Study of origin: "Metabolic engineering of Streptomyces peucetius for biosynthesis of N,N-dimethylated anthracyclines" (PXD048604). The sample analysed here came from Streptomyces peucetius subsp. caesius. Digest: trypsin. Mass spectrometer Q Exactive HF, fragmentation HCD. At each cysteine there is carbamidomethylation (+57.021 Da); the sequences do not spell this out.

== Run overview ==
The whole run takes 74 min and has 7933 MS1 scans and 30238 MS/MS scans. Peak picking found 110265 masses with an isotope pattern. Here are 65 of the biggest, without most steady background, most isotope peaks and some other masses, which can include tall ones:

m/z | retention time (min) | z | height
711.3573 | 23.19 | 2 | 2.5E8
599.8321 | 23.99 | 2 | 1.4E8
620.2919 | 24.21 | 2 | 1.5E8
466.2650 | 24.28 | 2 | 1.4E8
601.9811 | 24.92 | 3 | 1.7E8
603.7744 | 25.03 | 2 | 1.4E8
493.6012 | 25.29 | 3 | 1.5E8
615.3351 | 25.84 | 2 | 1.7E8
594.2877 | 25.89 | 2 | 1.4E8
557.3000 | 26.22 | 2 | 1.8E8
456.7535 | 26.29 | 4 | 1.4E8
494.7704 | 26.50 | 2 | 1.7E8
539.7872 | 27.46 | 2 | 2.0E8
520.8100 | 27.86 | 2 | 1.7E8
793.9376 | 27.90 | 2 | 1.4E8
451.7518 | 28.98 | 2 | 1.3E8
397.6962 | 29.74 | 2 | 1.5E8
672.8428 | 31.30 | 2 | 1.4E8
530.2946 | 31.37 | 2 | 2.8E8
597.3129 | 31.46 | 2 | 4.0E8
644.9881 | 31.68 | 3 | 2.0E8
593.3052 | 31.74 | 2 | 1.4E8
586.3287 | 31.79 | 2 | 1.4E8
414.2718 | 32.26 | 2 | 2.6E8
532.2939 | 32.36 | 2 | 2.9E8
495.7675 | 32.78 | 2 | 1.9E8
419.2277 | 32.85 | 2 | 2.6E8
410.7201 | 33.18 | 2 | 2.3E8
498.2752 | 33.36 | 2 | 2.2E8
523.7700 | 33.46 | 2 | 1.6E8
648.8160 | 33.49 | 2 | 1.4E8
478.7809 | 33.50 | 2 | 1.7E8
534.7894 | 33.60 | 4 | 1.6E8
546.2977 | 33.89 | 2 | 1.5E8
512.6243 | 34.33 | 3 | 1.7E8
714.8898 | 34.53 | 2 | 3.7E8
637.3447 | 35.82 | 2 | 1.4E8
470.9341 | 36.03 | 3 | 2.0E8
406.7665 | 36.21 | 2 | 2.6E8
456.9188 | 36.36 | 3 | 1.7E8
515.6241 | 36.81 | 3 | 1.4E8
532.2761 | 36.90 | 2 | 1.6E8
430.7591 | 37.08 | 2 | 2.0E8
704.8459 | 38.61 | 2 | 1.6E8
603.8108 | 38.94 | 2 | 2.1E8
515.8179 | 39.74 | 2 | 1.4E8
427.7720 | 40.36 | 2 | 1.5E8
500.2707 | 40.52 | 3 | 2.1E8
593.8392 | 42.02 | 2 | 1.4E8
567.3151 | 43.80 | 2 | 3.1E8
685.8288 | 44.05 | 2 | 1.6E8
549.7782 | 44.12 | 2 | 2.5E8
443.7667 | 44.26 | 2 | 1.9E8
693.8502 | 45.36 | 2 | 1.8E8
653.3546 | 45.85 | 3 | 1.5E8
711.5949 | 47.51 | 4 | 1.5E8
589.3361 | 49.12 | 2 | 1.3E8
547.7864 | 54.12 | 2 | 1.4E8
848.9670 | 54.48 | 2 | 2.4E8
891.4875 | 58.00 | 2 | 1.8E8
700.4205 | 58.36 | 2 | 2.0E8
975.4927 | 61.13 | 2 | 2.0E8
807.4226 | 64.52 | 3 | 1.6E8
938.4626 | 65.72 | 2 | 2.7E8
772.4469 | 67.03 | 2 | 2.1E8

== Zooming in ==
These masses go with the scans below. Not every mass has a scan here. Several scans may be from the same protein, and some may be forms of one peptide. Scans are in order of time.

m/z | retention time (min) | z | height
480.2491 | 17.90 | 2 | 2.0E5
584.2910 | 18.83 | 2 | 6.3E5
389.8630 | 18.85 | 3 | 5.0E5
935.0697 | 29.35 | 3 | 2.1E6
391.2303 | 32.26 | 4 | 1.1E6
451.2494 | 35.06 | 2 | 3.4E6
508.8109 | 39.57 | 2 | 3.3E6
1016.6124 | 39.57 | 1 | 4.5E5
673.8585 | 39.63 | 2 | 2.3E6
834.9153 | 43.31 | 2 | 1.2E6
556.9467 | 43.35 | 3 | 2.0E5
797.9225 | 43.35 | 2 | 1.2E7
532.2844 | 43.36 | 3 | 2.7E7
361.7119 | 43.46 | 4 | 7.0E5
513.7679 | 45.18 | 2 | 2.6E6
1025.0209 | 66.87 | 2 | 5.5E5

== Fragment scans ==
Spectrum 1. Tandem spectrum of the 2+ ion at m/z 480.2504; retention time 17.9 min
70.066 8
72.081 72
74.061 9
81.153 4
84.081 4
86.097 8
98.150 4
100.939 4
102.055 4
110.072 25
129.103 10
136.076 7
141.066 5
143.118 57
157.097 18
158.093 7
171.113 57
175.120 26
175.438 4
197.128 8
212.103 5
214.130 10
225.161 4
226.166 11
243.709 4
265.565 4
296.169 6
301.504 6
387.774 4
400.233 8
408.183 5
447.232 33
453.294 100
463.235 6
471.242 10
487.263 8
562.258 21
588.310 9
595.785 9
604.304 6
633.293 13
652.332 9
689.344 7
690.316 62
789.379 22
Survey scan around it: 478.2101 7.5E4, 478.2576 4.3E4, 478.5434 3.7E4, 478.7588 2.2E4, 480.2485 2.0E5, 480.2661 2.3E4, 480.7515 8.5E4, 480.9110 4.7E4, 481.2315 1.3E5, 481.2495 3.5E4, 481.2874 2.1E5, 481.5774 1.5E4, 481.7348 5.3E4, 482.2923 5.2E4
Sequences that fit:
* AVVGADGSAGR (confidence 99%)
Source protein: Geranylgeranyl reductase family protein (OGH68_04190, A0ABY6I3Z7)
Peak assignments:
72.08,V immonium
129.10,int(VG-28)
143.12,a2
157.10,int(VG)
158.09,y1-17
171.11,b2
175.12,y1
214.13,y2-18
447.23,y5
471.24,prec-18^2
562.26,y6
633.29,y7
690.32,y8
789.38,y9

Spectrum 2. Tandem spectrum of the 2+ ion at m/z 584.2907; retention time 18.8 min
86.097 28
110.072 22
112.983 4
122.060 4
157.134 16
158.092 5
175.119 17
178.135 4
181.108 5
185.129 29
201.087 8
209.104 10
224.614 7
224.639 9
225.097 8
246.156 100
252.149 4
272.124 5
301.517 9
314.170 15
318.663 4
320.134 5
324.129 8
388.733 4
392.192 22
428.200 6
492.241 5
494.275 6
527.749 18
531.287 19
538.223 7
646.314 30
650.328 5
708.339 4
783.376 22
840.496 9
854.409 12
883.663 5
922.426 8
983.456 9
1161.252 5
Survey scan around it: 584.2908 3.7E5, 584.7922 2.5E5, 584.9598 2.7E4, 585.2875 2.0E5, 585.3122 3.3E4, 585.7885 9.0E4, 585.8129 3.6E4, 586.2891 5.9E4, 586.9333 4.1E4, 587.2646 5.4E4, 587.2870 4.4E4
Sequences that fit:
* IAEAHDAVDAR (confidence 99%)
Source protein: Geranylgeranyl reductase family protein (OGH68_04190, A0ABY6I3Z7)
Peak assignments:
86.10,L/I immonium
110.07,H immonium
157.13,a2
158.09,y1-17
175.12,y1
181.11,int(AH-28)
185.13,b2
201.09,int(AE)
209.10,int(AH)
246.16,y2
272.12,int(AEA)
314.17,b3
324.13,int(AHD)
392.19,y7^2
527.75,y10^2
531.29,y5
646.31,y6
708.34,b7
783.38,y7
854.41,y8
922.43,b9
983.46,y9

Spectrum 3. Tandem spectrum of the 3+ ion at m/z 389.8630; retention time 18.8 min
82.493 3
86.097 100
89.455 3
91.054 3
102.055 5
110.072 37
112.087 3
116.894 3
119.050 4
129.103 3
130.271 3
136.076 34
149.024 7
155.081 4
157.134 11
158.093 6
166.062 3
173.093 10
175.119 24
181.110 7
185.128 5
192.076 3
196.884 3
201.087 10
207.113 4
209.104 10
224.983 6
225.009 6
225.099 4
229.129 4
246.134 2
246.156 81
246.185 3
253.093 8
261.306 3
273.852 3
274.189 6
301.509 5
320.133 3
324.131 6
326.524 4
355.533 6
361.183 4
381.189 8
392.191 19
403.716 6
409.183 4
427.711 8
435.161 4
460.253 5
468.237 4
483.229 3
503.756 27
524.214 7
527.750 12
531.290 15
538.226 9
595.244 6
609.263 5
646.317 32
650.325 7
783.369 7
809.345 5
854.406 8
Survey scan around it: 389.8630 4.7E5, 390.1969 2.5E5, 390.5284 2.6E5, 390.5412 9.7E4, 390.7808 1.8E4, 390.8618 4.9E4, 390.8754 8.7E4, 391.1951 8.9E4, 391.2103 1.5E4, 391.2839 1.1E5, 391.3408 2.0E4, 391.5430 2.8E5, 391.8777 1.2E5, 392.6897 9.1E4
Same neutral mass as scan 2, in a different charge state and at about the same time. Recurring here: scan 2's y1, y2, y5, y6, y7, y7^2, y8 and y10^2.
Sequences that fit:
* IAEAHDAVDAR (confidence 99%)
Source protein: Geranylgeranyl reductase family protein (OGH68_04190, A0ABY6I3Z7)
Peak assignments:
86.10,L/I immonium
102.06,E immonium
110.07,H immonium
112.09,R-17 immonium
157.13,a2
158.09,y1-17
173.09,int(AE-28)
175.12,y1
181.11,int(AH-28)
185.13,b2
201.09,int(AE)
209.10,int(AH)
225.10,int(HD-28)
229.13,y2-17
246.16,y2
253.09,int(HD)
324.13,int(AHD)
361.18,y3
392.19,y7^2
409.18,int(AEAH)
427.71,y8^2
460.25,y4
483.23,y9-18^2
527.75,y10^2
531.29,y5
646.32,y6
783.37,y7
854.41,y8

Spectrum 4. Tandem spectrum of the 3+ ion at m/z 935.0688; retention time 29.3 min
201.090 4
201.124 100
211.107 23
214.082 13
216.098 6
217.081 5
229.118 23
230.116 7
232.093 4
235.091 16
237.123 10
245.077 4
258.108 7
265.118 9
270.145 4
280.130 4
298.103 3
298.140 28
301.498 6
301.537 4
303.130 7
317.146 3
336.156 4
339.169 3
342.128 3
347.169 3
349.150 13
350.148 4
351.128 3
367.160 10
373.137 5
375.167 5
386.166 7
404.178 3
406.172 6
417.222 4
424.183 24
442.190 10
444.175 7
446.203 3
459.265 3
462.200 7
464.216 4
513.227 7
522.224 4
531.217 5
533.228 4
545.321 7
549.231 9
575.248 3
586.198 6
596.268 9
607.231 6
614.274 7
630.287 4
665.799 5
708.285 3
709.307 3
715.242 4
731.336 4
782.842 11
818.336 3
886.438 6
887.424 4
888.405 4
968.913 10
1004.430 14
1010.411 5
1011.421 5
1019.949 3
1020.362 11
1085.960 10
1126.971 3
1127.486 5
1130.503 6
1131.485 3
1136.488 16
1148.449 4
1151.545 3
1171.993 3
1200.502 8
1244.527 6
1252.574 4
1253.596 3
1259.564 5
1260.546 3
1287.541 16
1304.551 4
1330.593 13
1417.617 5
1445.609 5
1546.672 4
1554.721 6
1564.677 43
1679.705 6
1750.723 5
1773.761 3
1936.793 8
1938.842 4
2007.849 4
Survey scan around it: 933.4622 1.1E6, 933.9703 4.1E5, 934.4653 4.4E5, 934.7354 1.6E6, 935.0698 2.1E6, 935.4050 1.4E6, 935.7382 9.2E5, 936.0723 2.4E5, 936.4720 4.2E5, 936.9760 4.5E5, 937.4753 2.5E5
Sequences that fit:
* EVSSGATYAGEADPYRKPEDEDEASE isolated at M+1 (confidence 99%)
Peak assignments:
201.12,a2
211.11,b2-18
214.08,int(SSG-18)
216.10,int(SGA)
217.08,y2-18
229.12,b2
230.12,int(GAT)
232.09,int(SSG)
235.09,y2
237.12,int(TY-28)
245.08,int(ED)
258.11,int(AGE)
265.12,int(TY)
298.14,b3-18
303.13,int(SSGA)
317.15,int(SGAT)
336.16,int(ATY)
342.13,int(PED)
373.14,int(GEAD)
417.22,int(PYR)
442.19,b5-18
513.23,b6-18
545.32,int(PYRK)
586.20,int(PEDED)
614.27,b7-18
715.24,int(PEDEDE)
782.84,y13^2
968.91,y17^2
1004.43,y18^2
1020.36,y9
1085.96,y19^2
1127.49,y20-18^2
1136.49,y20^2
1148.45,y10
1171.99,y21^2
1200.50,y22^2
1287.54,y24^2
1304.55,y11
1546.67,y13-18
1564.68,y13
1679.71,y14
1750.72,y15
1936.79,y17
2007.85,y18

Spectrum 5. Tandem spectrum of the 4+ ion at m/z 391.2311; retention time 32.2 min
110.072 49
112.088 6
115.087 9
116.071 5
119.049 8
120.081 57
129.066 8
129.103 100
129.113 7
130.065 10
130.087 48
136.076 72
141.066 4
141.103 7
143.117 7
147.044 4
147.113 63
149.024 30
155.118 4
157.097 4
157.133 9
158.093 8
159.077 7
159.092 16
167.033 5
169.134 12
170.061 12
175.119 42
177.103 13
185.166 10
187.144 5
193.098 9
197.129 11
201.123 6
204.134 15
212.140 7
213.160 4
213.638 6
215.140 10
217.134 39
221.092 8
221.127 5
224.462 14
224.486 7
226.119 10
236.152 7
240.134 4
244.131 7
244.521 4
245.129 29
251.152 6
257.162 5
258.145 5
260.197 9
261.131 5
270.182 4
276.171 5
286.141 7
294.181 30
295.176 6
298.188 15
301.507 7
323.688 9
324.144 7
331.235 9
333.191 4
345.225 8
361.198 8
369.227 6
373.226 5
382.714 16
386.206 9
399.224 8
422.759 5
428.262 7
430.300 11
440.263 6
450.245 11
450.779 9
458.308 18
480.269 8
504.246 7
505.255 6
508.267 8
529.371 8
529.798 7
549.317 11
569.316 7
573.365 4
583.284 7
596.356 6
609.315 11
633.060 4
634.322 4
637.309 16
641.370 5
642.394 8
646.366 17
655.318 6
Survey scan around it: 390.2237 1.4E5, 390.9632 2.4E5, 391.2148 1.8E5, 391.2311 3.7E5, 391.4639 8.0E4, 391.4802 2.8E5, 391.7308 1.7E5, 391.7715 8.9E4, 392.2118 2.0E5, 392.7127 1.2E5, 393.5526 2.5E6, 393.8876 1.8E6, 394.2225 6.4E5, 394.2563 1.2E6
Sequences that fit: unknown

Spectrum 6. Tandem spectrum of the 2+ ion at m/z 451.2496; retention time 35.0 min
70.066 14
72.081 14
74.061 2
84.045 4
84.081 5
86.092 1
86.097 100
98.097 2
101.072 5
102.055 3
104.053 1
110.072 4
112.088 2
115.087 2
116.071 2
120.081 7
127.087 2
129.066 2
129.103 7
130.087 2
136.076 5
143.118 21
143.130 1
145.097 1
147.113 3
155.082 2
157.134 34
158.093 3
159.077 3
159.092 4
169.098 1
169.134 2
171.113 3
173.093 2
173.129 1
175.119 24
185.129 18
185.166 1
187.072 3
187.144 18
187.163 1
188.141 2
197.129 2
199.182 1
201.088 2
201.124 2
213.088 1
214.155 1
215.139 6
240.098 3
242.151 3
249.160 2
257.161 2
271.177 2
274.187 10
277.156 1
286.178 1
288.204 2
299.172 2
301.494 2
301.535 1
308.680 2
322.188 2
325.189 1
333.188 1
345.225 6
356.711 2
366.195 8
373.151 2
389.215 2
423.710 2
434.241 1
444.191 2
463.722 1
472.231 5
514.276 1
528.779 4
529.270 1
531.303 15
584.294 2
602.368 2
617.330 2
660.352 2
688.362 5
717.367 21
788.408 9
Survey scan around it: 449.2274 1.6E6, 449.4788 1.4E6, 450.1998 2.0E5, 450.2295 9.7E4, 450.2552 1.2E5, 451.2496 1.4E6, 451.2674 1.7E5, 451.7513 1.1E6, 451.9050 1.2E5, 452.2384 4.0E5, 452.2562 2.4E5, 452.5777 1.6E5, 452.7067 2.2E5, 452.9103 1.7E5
Sequences that fit:
* LAGEWAVR (confidence 99%)
Source protein: Geranylgeranyl reductase family protein (OGH68_04190, A0ABY6I3Z7)
Peak assignments:
72.08,V immonium
84.05,E-18 immonium
86.10,L/I immonium
101.07,int(AG-28)
102.06,E immonium
112.09,R-17 immonium
129.07,int(AG)
143.12,int(AV-28)
157.13,a2
158.09,y1-17
159.08,int(GE-28)
159.09,W immonium
171.11,int(AV)
175.12,y1
185.13,b2
187.07,int(GE)
214.16,a3
242.15,b3
257.16,y2-17
274.19,y2
345.23,y3
373.15,int(GEW)
444.19,int(AGEW)
514.28,y4-17
531.30,y4
660.35,y5
717.37,y6
788.41,y7
Another precursor seems to contribute: TLALDDVR, charge 2, m/z 451.75; its peaks: b2 215.14, b3 286.18, y3 389.22, y5 617.33, y6 688.36

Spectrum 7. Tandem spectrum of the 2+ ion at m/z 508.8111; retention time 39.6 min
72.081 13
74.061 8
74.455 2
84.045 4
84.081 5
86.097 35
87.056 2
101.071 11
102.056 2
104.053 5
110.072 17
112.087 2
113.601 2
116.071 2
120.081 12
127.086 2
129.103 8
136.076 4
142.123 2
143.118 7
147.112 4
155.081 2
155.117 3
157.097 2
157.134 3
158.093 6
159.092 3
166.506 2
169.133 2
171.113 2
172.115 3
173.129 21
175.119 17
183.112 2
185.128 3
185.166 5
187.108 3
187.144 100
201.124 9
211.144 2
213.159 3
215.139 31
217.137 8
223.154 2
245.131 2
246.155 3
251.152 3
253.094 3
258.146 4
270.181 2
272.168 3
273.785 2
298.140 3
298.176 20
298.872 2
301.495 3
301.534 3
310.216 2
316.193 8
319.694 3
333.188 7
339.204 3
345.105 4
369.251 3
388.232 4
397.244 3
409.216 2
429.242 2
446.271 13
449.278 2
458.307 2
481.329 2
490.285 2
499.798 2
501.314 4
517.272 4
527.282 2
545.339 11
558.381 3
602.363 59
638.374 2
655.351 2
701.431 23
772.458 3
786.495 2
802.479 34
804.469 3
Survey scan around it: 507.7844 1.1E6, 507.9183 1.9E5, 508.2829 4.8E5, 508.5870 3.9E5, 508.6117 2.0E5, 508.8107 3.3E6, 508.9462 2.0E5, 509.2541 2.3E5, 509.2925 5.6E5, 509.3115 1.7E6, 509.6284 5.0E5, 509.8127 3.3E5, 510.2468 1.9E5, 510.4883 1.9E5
Sequences that fit:
* TLTVGVISAR (confidence 99%)
Source protein: Geranylgeranyl reductase family protein (OGH68_04190, A0ABY6I3Z7)
Peak assignments:
72.08,V immonium
74.06,a1
86.10,L/I immonium
112.09,R-17 immonium
129.10,int(VG-28)
157.10,int(VG)
158.09,y1-17
173.13,int(TV-28)
175.12,y1
183.11,int(TV-18)
185.17,int(VI-28)
187.14,a2
201.12,int(TV)
213.16,int(VI)
215.14,b2
246.16,y2
258.15,int(TVG)
270.18,int(GVI)
298.18,b3-18
333.19,y3
369.25,int(VGVI)
397.24,b4-18
429.24,y4-17
446.27,y4
449.28,y9-18^2
499.80,prec-18^2
545.34,y5
602.36,y6
701.43,y7
802.48,y8

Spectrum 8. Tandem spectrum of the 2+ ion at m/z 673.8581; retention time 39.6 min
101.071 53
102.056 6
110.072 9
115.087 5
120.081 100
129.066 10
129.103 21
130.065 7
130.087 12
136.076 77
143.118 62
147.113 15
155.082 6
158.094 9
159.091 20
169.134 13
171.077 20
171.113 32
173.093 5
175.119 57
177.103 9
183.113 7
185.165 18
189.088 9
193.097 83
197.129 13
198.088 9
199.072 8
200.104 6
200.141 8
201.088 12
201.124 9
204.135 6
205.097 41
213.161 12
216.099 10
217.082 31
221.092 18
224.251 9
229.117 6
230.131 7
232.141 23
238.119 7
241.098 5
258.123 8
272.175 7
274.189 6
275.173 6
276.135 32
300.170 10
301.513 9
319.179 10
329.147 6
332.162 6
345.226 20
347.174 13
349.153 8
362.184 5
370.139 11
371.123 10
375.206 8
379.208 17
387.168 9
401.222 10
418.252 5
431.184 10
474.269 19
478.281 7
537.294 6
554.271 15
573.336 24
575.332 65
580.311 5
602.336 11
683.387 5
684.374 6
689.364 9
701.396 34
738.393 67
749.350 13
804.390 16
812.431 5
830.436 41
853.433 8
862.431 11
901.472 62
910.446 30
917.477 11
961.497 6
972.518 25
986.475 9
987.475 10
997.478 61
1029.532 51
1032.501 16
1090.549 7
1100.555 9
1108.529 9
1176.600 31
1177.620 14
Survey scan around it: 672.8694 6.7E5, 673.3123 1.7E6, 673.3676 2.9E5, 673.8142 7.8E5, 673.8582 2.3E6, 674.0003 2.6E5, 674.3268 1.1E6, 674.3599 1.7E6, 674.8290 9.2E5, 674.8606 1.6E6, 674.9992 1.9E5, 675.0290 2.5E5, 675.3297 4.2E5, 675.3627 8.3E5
Sequences that fit:
* AVFGAAEQVEAVR (confidence 99%)
Source protein: LemA family protein (OGH68_06265, A0ABY6IKI2)
Peak assignments:
101.07,Q immonium
102.06,E immonium
120.08,F immonium
143.12,a2
158.09,y1-17
171.11,b2
175.12,y1
200.10,int(GAA)
274.19,y2
276.14,int(FGA)
300.17,b3-18
329.15,int(AEQ)
345.23,y3
347.17,int(FGAA)
375.21,b4
474.27,y4
573.34,y5
683.39,y6-18
684.37,y6-17
701.40,y6
812.43,y7-18
830.44,y7
901.47,y8
972.52,y9
1029.53,y10
1176.60,y11
Another precursor seems to contribute: WAEVLATDTEGR, charge 2, m/z 674.33; its peaks: y2 232.14, b2 258.12, b3 387.17, y8 862.43, y9 961.50, b9 987.48

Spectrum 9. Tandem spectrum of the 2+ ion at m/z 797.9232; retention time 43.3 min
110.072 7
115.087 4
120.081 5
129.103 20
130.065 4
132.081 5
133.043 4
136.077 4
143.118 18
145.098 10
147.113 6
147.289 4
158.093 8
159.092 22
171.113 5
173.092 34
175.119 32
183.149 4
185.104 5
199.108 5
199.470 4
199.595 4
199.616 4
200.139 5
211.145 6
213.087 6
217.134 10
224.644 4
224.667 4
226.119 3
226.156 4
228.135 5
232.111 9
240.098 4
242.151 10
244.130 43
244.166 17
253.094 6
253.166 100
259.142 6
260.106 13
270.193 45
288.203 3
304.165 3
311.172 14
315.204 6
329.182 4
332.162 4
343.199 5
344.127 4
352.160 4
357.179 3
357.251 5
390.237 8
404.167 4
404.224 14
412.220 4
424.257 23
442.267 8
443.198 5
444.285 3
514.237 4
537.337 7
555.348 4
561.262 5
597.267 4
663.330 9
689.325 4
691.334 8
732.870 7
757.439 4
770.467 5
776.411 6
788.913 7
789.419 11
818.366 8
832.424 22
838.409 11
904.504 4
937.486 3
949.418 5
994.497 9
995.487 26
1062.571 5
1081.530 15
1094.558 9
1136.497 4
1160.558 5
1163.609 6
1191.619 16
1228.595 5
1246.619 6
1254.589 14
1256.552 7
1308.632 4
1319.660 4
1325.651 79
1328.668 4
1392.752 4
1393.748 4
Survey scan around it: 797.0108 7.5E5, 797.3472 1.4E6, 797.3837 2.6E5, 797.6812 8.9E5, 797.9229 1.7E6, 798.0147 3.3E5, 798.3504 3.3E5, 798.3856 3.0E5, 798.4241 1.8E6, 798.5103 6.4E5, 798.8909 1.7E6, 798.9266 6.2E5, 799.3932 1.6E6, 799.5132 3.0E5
Sequences that fit:
* LRPFSGVFSAEQTR (confidence 99%)
Peak assignments:
120.08,F immonium
158.09,y1-17
175.12,y1
253.17,b2-17
259.14,y2-17
270.19,b2
304.17,int(GVF)
332.16,int(PFS)
404.22,y3
663.33,y12^2
691.33,y6
732.87,y13-17^2
757.44,b7
788.91,prec-18^2
789.42,prec-17^2
838.41,y7
904.50,b8
937.49,y8
994.50,y9
1062.57,b10
1081.53,y10
1191.62,b11
1228.60,y11
1308.63,y12-17
1319.66,b12
1325.65,y12
Another precursor seems to contribute: TAAVCVYPDMVATAK, charge 2, m/z 798.89; its peaks: y1 147.11, b2 173.09, b3 244.13, b4 343.20, y4 390.24, y8 832.42, y9 995.49, y10 1094.56, y11 1254.59

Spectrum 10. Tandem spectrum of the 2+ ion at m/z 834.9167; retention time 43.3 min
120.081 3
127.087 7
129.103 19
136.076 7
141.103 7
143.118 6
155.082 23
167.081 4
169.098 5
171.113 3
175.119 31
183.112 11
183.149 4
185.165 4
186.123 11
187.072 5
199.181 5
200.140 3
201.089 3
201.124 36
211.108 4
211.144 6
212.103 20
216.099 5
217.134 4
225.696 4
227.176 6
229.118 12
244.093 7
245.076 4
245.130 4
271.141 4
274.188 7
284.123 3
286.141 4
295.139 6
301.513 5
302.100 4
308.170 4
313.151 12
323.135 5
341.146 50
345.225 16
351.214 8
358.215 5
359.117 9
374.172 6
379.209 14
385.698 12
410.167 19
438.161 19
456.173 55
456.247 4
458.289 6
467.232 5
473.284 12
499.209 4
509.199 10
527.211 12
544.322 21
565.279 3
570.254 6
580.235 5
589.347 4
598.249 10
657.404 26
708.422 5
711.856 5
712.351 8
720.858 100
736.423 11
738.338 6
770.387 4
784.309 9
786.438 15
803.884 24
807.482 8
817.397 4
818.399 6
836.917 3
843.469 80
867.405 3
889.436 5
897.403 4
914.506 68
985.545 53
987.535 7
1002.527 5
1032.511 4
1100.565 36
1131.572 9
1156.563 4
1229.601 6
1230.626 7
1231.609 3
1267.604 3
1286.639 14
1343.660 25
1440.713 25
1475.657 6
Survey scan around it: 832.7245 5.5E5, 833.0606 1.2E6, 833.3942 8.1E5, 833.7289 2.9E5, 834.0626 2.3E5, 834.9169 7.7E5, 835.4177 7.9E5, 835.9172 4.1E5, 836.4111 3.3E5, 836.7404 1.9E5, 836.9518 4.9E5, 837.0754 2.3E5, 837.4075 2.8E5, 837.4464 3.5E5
Sequences that fit:
* EVPGGEDAAGELAQAVR (confidence 99%)
Source protein: LemA family protein (OGH68_06265, A0ABY6IKI2)
Peak assignments:
127.09,int(PG-28)
143.12,int(AV-28)
155.08,int(PG)
171.11,int(AV)
175.12,y1
187.07,int(GE)
201.12,a2
211.11,b2-18
212.10,int(PGG)
229.12,b2
244.09,int(GGE)
245.08,int(ED)
271.14,int(AQA)
274.19,y2
302.10,int(GED)
341.15,int(PGGE)
345.23,y3
359.12,int(GGED)
456.17,int(PGGED)
473.28,y4
527.21,int(PGGEDA)
544.32,y5
657.40,y6
711.86,y15-18^2
712.35,y15-17^2
720.86,y15^2
770.39,y16^2
786.44,y7
843.47,y8
914.51,y9
985.55,y10
1100.57,y11
1229.60,y12
1286.64,y13
1343.66,y14
1440.71,y15

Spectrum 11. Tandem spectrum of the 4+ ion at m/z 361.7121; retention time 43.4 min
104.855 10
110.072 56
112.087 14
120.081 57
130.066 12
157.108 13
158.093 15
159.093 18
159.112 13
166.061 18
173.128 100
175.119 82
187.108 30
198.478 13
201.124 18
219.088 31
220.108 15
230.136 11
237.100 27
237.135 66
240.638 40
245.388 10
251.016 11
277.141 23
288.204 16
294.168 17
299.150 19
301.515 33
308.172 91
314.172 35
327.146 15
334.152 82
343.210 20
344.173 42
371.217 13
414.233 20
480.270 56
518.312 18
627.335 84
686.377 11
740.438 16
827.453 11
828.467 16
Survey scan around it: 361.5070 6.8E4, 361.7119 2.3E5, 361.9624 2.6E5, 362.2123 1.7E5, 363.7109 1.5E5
Sequences that fit:
* VHAPLVSLFHRPA (confidence 99%)
Peak assignments:
110.07,H immonium
112.09,R-17 immonium
120.08,F immonium
173.13,int(SL-28)
187.11,y2
201.12,int(SL)
237.14,b2
240.64,y4^2
294.17,int(HR)
308.17,b3
314.17,y5^2
343.21,y3
414.23,y7^2
480.27,y4
518.31,b5
627.34,y5
827.45,y7

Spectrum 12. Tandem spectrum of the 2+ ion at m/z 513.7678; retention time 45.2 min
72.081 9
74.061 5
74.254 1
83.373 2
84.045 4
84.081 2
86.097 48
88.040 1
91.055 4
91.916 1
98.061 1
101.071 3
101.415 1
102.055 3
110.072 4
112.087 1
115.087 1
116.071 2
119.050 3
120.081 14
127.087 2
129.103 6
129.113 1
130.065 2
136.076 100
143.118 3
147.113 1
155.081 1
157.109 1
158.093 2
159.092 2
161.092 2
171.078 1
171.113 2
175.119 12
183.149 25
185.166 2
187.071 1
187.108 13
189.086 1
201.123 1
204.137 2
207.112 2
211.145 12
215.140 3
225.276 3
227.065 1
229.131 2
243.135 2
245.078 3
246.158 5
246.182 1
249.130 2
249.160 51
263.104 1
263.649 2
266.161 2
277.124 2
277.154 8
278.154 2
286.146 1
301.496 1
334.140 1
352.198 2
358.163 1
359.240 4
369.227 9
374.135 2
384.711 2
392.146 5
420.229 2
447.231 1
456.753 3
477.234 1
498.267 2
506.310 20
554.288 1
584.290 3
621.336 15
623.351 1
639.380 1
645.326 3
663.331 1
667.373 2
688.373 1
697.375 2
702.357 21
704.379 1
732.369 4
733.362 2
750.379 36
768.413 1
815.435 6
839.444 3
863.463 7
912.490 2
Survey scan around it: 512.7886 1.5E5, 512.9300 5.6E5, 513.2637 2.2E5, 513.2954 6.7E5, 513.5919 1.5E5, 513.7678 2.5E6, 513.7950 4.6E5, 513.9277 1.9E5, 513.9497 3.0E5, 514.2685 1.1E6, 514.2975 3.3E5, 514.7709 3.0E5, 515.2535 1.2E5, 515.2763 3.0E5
Sequences that fit:
* YLEDFIAR (confidence 99%)
Source protein: Geranylgeranyl reductase family protein (OGH68_04190, A0ABY6I3Z7)
Peak assignments:
84.05,E-18 immonium
86.10,L/I immonium
88.04,D immonium
102.06,E immonium
112.09,R-17 immonium
120.08,F immonium
129.11,R immonium
136.08,Y immonium
157.11,y1-18
158.09,y1-17
175.12,y1
215.14,int(LE-28)
227.07,int(ED-18)
229.13,y2-17
243.14,int(LE)
245.08,int(ED)
246.16,y2
249.16,a2
263.10,int(DF)
277.15,b2
358.16,int(LED)
359.24,y3
374.14,int(EDF-18)
392.15,int(EDF)
506.31,y4
621.34,y5
732.37,y6-18
750.38,y6
863.46,y7

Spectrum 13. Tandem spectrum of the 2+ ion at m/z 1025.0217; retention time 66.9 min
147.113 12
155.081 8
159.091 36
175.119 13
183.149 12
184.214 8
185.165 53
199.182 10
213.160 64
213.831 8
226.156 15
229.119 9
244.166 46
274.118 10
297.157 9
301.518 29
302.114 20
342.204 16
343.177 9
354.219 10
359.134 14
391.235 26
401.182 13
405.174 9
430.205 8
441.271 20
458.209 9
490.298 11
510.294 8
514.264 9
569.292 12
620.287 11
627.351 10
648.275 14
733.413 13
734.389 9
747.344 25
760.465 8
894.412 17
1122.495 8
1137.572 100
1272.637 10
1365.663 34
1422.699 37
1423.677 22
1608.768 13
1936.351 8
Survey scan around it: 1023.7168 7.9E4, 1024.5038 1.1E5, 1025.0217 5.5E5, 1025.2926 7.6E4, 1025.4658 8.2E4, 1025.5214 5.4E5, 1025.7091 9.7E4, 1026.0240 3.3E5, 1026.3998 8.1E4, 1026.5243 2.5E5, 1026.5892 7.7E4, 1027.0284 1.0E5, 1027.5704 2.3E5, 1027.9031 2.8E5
Sequences that fit:
* VLIDWGPMPGSYGWVFPK (confidence 99%)
Source protein: Geranylgeranyl reductase family protein (OGH68_04190, A0ABY6I3Z7)
Peak assignments:
147.11,y1
155.08,int(GP)
159.09,W immonium
185.17,a2
213.16,b2
226.16,y2-18
229.12,int(ID)
244.17,y2
274.12,int(DW-28)
302.11,int(DW)
342.20,int(LID)
343.18,int(GWV)
359.13,int(DWG)
391.24,y3
441.27,b4
490.30,y4
569.29,y10^2
627.35,b5
648.28,int(PGSYGW)
733.41,y6
1137.57,y10
1365.66,y12
1422.70,y13
1608.77,y14

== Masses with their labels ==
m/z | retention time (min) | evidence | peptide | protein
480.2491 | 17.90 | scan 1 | AVVGADGSAGR | Geranylgeranyl reductase family protein (A0ABY6I3Z7)
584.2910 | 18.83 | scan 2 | IAEAHDAVDAR | Geranylgeranyl reductase family protein (A0ABY6I3Z7)
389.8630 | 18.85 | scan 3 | IAEAHDAVDAR | Geranylgeranyl reductase family protein (A0ABY6I3Z7)
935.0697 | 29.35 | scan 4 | EVSSGATYAGEADPYRKPEDEDEASE isolated at M+1 | -
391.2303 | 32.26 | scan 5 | unassigned | -
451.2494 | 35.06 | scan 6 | LAGEWAVR | Geranylgeranyl reductase family protein (A0ABY6I3Z7)
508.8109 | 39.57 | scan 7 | TLTVGVISAR | Geranylgeranyl reductase family protein (A0ABY6I3Z7)
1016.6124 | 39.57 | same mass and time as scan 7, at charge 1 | TLTVGVISAR | Geranylgeranyl reductase family protein (A0ABY6I3Z7)
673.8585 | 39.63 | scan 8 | AVFGAAEQVEAVR | LemA family protein (A0ABY6IKI2)
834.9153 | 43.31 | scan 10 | EVPGGEDAAGELAQAVR | LemA family protein (A0ABY6IKI2)
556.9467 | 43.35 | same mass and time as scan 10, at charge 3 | EVPGGEDAAGELAQAVR | LemA family protein (A0ABY6IKI2)
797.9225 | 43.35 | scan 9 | LRPFSGVFSAEQTR | -
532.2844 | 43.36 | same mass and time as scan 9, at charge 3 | LRPFSGVFSAEQTR | -
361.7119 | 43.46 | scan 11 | VHAPLVSLFHRPA | -
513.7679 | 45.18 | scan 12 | YLEDFIAR | Geranylgeranyl reductase family protein (A0ABY6I3Z7)
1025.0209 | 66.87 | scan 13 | VLIDWGPMPGSYGWVFPK | Geranylgeranyl reductase family protein (A0ABY6I3Z7)

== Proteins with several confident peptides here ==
- Scans 1, 2, 3, 6, 7, 12 and 13: 6 peptides of Geranylgeranyl reductase family protein (OGH68_04190, A0ABY6I3Z7). These scans cover residues 165-175, 209-226, 229-238, 247-254 and 311-329 of its 414 residues.
- Scans 8 and 10: 2 peptides of LemA family protein (OGH68_06265, A0ABY6IKI2). These scans cover residues 80-109 of its 164 residues.